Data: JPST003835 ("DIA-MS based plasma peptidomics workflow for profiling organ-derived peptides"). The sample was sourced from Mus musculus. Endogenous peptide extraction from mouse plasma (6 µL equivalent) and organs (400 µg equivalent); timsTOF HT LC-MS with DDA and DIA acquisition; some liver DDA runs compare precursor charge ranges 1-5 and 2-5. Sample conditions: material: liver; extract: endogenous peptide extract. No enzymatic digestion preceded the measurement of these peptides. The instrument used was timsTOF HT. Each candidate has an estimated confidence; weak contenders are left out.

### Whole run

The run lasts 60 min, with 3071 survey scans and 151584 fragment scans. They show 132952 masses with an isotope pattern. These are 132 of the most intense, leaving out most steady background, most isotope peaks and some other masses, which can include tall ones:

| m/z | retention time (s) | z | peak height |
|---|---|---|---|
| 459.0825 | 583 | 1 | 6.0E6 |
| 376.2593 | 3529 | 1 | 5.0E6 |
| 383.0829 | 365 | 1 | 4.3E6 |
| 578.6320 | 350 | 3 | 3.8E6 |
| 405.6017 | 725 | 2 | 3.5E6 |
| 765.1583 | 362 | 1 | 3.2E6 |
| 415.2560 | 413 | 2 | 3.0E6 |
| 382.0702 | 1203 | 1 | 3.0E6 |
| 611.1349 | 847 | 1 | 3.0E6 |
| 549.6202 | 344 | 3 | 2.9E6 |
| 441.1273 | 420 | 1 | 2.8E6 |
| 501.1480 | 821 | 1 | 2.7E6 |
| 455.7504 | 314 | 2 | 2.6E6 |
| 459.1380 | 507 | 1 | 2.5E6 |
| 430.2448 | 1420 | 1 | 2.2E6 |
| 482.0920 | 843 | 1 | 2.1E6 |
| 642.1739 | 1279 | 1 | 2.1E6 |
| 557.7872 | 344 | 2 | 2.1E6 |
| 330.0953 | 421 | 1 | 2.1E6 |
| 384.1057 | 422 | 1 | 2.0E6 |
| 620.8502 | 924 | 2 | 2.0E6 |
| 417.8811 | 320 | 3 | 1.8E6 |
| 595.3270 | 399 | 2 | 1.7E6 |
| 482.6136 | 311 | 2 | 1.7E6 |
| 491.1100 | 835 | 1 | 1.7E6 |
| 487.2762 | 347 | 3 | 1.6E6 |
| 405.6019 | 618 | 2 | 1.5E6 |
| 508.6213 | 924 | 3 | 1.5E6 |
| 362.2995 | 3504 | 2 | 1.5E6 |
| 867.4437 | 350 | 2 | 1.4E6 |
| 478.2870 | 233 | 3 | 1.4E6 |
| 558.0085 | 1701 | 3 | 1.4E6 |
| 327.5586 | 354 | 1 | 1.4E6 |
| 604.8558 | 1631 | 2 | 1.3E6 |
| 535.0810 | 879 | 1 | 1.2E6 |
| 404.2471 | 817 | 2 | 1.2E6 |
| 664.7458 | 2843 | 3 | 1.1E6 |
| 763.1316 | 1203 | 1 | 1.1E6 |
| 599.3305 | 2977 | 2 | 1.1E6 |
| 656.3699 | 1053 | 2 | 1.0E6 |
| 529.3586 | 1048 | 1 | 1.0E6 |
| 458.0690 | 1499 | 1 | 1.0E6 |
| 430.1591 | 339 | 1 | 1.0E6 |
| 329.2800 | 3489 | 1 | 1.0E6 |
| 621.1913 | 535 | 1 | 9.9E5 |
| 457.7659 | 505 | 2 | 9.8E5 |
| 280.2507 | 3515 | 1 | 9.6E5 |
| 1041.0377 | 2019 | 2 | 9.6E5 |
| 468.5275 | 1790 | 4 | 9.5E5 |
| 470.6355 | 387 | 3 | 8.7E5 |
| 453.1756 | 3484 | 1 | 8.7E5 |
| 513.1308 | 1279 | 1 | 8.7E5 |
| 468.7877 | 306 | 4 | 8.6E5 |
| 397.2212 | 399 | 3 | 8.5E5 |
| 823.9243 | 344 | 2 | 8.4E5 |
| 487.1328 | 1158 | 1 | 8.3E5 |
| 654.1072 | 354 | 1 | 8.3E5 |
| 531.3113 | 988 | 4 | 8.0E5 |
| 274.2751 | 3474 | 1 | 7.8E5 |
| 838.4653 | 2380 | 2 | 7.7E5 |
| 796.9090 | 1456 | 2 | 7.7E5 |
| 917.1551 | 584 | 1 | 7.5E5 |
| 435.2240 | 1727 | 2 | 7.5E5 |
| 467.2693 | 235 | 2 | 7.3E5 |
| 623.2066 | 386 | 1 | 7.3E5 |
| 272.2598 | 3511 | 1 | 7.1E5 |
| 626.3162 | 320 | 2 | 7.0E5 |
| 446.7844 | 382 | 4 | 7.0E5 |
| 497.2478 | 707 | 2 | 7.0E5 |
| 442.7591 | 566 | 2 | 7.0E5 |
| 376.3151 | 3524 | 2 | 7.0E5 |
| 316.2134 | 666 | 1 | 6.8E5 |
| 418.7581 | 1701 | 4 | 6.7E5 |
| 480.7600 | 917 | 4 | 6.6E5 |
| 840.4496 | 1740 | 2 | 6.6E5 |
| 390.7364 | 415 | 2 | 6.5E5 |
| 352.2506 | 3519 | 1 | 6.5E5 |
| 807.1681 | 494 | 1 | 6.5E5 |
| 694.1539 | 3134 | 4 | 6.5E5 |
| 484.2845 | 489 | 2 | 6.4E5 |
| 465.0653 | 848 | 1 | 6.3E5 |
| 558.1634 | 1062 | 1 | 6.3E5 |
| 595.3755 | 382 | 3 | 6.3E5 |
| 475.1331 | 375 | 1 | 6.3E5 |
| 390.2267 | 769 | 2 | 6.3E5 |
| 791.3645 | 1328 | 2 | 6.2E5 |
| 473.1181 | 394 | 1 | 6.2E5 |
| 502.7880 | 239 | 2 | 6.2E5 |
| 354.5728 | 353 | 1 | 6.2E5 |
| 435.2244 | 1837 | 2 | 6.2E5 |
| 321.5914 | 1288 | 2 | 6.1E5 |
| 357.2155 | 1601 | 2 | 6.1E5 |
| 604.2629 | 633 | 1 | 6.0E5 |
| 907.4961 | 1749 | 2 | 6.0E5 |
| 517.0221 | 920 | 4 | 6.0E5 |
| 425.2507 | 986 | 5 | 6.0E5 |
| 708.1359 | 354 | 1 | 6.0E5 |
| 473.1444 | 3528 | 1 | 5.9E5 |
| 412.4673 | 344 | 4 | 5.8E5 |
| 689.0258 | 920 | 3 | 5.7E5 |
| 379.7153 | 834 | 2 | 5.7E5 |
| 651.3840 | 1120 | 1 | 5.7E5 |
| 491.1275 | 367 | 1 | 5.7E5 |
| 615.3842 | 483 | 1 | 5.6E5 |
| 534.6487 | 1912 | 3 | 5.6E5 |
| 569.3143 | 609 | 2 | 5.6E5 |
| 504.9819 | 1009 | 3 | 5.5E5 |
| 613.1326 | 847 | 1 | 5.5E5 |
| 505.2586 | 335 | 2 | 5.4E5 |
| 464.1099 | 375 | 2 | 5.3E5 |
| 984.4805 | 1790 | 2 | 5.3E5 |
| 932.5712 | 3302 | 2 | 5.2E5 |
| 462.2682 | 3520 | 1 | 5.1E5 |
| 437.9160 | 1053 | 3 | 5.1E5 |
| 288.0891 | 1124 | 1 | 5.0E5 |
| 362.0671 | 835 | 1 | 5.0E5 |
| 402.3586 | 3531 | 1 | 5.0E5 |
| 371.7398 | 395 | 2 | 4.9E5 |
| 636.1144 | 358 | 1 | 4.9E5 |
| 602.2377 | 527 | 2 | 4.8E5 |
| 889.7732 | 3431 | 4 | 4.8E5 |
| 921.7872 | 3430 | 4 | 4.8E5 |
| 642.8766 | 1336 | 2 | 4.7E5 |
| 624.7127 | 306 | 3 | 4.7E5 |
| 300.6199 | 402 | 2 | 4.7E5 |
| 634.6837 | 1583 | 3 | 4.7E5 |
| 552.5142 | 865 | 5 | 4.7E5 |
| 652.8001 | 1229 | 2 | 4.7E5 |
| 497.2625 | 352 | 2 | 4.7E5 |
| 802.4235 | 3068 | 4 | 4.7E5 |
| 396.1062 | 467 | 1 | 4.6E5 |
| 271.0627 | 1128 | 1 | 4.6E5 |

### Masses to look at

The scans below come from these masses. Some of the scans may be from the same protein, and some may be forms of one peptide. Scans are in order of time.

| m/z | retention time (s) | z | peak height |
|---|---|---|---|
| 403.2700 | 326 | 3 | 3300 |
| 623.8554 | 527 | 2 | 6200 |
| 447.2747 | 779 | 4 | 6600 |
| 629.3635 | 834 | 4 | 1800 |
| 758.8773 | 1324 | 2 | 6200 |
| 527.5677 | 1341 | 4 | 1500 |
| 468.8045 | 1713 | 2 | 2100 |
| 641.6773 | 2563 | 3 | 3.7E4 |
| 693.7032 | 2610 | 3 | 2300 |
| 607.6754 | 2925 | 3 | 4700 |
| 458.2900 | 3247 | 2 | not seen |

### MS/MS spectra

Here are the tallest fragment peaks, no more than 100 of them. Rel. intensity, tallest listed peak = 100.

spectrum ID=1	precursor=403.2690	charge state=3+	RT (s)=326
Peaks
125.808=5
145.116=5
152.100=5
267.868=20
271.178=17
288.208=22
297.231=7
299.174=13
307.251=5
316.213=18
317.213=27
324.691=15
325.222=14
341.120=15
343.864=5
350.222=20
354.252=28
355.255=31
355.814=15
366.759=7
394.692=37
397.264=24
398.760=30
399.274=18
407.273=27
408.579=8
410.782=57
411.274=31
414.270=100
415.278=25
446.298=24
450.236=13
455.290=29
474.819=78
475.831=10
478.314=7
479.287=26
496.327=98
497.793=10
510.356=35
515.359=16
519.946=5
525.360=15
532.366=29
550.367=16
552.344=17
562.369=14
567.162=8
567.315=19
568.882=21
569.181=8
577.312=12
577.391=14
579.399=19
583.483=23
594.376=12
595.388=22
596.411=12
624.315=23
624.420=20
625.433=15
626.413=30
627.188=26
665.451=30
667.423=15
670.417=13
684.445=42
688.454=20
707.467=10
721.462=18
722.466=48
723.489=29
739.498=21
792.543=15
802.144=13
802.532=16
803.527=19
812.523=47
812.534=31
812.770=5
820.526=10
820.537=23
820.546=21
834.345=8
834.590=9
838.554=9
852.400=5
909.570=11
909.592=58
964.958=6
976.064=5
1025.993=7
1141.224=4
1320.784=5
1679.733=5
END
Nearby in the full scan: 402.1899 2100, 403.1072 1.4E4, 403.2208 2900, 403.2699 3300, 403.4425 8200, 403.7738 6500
Candidate sequences:
* AVKPKAAKPKVA, 0.95
Assignments: 317.213 y3; 414.270 y4; 684.445 y7; 812.534 y8; 909.592 y9; 455.290 y9^2; 568.882 y11^2; 595.388 b6; 446.298 b9^2; 667.423 y7-NH3; 577.391 b6-H2O; 397.264 p-H2O^3; 271.178 int(KAA); 325.222 int(VKP); 354.252 int(KPK); 496.327 int(PKAAK)

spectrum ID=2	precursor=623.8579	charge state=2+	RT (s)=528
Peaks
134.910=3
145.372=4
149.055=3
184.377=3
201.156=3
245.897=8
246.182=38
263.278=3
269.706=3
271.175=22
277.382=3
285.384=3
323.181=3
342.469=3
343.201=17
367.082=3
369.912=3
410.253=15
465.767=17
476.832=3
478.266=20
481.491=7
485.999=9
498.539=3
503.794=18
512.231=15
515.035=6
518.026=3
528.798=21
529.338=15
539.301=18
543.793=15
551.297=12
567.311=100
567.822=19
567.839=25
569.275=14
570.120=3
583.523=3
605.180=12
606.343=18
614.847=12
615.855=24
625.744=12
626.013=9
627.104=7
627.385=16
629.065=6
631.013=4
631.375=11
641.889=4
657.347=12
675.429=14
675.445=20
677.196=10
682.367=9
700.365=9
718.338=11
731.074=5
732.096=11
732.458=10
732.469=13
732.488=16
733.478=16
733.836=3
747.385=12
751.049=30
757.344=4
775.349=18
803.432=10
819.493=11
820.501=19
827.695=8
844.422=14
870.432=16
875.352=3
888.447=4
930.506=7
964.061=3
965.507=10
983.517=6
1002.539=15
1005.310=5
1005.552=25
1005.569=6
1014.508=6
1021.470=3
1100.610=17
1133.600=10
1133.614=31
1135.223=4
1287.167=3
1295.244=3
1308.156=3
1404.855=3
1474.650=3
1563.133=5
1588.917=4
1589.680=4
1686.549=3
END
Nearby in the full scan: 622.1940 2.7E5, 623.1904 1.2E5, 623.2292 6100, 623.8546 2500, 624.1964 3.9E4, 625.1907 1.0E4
Candidate sequences:
* LGAGESGKSTIVK, 0.99
Assignments: 246.182 y2; 675.445 y6; 732.458 y7; 819.493 y8; 410.253 y8^2; 1005.552 y10; 1133.614 y12; 567.311 y12^2; 700.365 b8; 888.447 b10; 1100.610 b12; 529.338 y5-H2O; 465.767 y9-H2O^2; 870.432 b10-H2O; 983.517 b11-H2O; 614.847 p-H2O^2

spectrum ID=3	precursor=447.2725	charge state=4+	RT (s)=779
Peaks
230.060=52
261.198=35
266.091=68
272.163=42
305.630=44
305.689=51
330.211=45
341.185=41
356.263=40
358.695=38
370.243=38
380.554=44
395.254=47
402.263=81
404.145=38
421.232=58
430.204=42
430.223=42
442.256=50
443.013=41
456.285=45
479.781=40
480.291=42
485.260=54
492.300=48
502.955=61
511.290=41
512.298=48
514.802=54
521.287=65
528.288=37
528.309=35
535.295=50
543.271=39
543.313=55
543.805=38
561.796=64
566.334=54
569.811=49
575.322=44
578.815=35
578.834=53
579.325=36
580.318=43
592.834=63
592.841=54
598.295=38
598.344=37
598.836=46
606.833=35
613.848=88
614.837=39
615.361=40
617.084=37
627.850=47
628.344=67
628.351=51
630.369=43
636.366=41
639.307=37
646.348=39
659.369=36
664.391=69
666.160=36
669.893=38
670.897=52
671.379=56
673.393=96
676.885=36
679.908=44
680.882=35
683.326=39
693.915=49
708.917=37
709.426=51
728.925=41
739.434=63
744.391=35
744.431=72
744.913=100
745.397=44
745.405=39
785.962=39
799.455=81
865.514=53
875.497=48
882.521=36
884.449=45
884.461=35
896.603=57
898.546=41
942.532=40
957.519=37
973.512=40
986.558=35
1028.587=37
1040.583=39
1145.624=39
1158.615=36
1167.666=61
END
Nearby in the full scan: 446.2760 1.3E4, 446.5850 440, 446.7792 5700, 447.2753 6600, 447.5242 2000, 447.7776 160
Candidate sequences:
* KAVAASKERSGVSLAALK, 0.90
Assignments: 673.393 y13^2; 708.917 y14^2; 744.431 y15^2; 370.243 b4; 528.309 b6; 1028.587 b10; 514.802 b10^2; 543.313 b11^2; 592.841 b12^2; 636.366 b13^2; 492.300 y10-H2O^2; 664.391 y13-H2O^2; 511.290 b6-NH3; 1167.666 b12-NH3; 627.850 b13-NH3^2; 443.013 p-NH3^4; 628.351 b13-NH3^2 13C; 709.426 y14^2 13C

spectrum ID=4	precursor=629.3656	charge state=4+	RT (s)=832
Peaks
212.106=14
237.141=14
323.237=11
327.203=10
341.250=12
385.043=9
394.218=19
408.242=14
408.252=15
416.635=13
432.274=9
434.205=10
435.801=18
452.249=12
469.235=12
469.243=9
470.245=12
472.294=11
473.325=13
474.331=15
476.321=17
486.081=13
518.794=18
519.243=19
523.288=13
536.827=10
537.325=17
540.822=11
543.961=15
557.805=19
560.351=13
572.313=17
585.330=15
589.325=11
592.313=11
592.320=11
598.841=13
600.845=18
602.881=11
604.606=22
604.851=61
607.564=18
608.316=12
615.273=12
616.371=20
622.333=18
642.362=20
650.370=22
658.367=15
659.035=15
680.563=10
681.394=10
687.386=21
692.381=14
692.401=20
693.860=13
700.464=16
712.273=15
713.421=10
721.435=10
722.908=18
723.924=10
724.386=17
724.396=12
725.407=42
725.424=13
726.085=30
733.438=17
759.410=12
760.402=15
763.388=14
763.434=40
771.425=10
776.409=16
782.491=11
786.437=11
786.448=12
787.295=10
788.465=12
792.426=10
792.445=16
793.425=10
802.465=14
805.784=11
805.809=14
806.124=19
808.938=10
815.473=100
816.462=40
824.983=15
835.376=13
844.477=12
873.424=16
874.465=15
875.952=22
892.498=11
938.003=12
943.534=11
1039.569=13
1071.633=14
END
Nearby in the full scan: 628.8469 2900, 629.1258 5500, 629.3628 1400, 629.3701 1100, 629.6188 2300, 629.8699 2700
Candidate sequences:
* VKIVTVKTQAYPDQKPGTSGLRK, 0.99
Assignments: 473.325 y4; 560.351 y5; 815.473 y8; 408.242 y8^2; 472.294 y9^2; 1071.633 y10; 642.362 y12^2; 759.410 y14^2; 938.003 y17^2; 692.381 y19^3; 725.407 y20^3; 805.784 y22^3; 341.250 b3; 616.371 b11^2; 786.448 b14^2; 681.394 b19^3; 713.421 b13-H2O^2; 469.243 int(PDQK); 806.124 y22^3 13C

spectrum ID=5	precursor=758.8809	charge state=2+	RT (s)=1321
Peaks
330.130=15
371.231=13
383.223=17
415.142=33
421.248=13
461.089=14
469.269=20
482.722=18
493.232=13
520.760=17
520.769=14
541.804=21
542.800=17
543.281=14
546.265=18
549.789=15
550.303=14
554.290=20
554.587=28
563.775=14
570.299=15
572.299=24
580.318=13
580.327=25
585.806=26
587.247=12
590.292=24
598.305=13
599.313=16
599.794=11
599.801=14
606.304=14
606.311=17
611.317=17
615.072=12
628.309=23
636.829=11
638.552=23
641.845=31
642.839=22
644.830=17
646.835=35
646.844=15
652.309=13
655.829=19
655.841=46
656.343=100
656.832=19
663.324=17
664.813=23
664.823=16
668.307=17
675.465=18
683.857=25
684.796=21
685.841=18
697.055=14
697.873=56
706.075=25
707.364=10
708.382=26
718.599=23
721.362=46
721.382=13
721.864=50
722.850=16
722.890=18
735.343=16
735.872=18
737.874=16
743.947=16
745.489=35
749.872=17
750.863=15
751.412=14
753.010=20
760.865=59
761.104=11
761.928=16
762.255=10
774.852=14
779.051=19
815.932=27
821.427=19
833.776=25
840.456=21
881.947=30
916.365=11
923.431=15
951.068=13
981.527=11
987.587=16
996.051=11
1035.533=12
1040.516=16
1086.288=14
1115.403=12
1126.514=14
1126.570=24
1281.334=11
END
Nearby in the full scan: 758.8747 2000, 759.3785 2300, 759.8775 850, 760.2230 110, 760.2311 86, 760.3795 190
Candidate sequences:
* [+42.0106]-ADEGPRKGSVSALMG, 0.99
Assignments: 721.362 y8; 580.318 y12^2; 644.830 y13^2; 415.142 b4; 668.307 b6; 1126.570 b11; 563.775 b11^2; 655.841 b13^2; 542.800 y11-H2O^2; 923.431 b9-NH3; 590.292 b12-H2O^2; 646.835 b13-H2O^2; 330.130 a3; 749.872 p-H2O^2

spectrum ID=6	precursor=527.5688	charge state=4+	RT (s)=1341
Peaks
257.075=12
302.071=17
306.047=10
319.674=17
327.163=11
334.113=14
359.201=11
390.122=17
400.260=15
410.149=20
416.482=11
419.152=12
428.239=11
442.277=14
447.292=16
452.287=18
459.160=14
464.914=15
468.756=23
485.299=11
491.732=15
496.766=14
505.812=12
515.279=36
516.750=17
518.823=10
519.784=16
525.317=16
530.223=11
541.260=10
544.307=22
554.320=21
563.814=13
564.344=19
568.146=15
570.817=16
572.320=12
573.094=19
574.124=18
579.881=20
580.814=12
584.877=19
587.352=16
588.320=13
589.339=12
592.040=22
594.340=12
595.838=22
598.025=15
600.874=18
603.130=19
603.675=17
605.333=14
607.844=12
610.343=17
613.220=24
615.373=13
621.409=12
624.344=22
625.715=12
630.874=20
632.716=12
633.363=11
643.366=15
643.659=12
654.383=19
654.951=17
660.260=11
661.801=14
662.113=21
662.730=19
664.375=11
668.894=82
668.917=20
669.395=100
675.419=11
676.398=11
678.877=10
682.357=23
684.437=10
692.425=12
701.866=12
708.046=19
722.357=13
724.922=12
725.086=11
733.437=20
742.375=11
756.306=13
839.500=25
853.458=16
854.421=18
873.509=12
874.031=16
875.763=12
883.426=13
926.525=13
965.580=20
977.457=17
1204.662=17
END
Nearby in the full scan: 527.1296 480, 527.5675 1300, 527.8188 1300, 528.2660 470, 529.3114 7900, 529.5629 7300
Candidate sequences:
* SKTLNVKPLVTHRFPLEK, 0.90
Assignments: 633.363 y5; 926.525 y7; 563.814 y9^2; 668.894 y11^2; 839.500 y14^2; 505.812 y17^4; 544.307 b5; 643.366 b6; 654.383 b17^3; 669.395 y11^2 13C

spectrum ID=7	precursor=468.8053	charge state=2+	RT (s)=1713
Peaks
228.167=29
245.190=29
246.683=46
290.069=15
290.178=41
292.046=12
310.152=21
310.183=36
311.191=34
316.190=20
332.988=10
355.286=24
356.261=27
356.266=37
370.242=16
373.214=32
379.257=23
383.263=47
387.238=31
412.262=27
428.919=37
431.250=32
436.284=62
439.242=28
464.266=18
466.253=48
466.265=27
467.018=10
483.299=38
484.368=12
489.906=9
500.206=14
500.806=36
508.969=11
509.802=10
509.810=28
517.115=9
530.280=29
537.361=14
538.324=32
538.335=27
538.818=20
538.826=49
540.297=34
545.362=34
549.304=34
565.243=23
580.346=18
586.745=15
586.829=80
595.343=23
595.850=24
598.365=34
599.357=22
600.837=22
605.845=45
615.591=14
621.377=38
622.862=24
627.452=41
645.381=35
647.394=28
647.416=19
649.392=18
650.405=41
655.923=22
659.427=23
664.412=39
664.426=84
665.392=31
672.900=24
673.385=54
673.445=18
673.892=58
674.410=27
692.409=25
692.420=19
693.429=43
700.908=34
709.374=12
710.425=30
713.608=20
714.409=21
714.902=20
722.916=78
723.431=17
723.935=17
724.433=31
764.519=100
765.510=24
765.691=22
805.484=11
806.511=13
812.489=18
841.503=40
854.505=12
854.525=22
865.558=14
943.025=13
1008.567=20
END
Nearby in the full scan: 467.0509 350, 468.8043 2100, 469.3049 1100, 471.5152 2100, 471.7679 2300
Candidate sequences:
* ATHRLLLL, 0.75
Assignments: 245.190 y2; 627.452 y5; 764.519 y6; 865.558 y7; 310.152 b3; 466.253 b4; 692.420 b6; 674.410 b6-H2O; 664.426 a6

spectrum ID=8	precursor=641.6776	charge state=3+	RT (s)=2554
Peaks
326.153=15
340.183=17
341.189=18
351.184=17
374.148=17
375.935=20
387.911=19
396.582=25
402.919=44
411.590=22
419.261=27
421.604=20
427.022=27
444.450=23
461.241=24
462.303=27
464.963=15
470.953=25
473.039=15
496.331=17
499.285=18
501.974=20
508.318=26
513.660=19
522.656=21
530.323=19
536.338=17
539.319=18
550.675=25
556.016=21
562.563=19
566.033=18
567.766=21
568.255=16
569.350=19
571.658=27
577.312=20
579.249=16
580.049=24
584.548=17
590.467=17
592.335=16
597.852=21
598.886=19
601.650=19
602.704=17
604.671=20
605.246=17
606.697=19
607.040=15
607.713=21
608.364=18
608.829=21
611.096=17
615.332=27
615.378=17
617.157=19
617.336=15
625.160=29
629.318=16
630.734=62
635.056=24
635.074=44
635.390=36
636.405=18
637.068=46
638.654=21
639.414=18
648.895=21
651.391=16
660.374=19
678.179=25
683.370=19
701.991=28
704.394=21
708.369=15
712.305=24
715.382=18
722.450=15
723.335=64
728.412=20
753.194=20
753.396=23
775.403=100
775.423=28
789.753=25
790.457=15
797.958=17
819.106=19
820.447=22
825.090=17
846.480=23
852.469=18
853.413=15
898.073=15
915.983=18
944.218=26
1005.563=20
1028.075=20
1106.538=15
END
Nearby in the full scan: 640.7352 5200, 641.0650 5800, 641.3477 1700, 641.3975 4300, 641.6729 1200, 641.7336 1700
Candidate sequences:
* YPIPELGPNDVLLKMHS, 0.90
Assignments: 374.148 y3; 615.332 y5; 728.412 y6; 577.312 y10^2; 775.403 y14^2; 775.423 b14^2

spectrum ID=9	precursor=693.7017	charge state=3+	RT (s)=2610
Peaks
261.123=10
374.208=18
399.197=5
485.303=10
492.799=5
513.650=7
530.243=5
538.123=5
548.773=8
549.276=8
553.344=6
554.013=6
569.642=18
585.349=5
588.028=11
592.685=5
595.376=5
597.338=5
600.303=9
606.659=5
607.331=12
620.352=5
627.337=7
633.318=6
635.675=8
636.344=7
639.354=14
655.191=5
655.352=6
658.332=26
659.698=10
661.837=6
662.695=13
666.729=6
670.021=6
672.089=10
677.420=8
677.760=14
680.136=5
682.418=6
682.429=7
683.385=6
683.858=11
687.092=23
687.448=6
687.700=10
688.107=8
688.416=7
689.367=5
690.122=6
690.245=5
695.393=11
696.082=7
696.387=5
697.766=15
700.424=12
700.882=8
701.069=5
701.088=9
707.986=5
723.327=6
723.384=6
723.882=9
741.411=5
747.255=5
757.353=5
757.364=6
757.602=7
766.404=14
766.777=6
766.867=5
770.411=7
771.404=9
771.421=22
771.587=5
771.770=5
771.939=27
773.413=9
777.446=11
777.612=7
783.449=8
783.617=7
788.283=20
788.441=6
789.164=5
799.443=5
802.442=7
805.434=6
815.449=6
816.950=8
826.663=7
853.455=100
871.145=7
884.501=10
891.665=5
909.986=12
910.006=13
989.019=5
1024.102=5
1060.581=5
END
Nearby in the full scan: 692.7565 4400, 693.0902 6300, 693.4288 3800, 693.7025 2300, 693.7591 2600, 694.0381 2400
Compared with scan 8, the neutral mass is about 156.07 Da heavier. Moved by the same mass, divided by the ion's charge: scan 8's y5 to 771.421 (y7 here), y6 to 884.501 (y8 here), y10^2 to 655.352 (y12^2 here), y14^2 to 853.455 (y16^2 here).
Candidate sequences:
* YPIPELGPNDVLLKMHSVG, 0.99
Assignments: 399.197 y4; 530.243 y5; 658.332 y6; 771.421 y7; 884.501 y8; 655.352 y12^2; 683.858 y13^2; 853.455 y16^2; 909.986 y17^2; 639.354 y18^3; 261.123 b2; 374.208 b3; 600.303 b5; 770.411 b7; 687.700 p-H2O^3

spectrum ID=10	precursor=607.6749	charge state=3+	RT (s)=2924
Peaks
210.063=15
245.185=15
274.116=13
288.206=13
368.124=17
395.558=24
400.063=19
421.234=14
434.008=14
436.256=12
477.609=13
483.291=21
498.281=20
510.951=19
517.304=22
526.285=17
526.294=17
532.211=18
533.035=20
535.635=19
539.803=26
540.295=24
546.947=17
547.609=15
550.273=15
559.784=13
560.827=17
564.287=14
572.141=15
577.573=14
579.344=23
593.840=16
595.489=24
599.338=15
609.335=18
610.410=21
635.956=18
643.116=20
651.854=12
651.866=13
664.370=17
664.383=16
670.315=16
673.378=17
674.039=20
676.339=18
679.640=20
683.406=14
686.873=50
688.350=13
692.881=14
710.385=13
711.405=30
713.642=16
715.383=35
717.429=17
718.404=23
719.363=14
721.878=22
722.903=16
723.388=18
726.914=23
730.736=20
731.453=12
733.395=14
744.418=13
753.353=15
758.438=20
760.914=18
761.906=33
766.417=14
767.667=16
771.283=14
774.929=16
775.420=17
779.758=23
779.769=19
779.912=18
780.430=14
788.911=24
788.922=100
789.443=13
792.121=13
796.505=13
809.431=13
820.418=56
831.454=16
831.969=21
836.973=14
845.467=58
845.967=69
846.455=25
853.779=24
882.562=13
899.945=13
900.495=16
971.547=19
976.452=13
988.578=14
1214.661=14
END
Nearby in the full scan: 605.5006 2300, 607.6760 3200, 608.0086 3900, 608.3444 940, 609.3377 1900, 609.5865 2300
Candidate sequences: unassigned

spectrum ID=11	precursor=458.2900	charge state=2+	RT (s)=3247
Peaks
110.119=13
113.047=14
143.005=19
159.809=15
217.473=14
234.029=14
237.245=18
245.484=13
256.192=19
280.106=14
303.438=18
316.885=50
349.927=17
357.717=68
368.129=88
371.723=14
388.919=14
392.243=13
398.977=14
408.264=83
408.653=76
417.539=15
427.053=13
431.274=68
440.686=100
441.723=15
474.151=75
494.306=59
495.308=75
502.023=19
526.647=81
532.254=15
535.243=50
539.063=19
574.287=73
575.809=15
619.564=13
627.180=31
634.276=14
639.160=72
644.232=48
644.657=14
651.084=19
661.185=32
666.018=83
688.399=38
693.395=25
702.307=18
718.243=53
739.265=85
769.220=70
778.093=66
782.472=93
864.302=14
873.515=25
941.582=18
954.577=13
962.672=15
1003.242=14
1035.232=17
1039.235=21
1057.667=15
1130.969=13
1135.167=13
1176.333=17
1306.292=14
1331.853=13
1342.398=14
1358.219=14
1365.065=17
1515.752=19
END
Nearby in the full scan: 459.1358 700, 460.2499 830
Candidate sequences: not identified

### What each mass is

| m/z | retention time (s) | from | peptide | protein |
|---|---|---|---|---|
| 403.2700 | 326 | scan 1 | AVKPKAAKPKVA | H1-2 |
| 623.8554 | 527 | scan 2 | LGAGESGKSTIVK | Gnas (or a close relative) |
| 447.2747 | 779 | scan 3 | KAVAASKERSGVSLAALK | H1-2 (or a close relative) |
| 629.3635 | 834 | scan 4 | VKIVTVKTQAYPDQKPGTSGLRK | Pgm1 |
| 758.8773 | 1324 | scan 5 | [+42.0106]-ADEGPRKGSVSALMG | Cul4a |
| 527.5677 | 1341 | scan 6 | SKTLNVKPLVTHRFPLEK | Sord |
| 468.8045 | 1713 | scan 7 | ATHRLLLL (uncertain) | Gnas (or a close relative), if the peptide is right |
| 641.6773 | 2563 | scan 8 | YPIPELGPNDVLLKMHS | Sord |
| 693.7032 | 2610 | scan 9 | YPIPELGPNDVLLKMHSVG | Sord |
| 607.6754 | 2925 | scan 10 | unknown | - |
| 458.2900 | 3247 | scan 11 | unknown | - |

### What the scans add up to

- Scans 1 and 3: 2 peptides of Histone H1.2 (H1-2, P15864). These scans cover residues 46-63 and 191-202 of its 212 residues. 1 of the peptides could also come from a close relative.
- Scans 6, 8 and 9: 3 peptides of Sorbitol dehydrogenase (Sord, Q64442). These scans cover residues 25-43 and 313-330 of its 357 residues.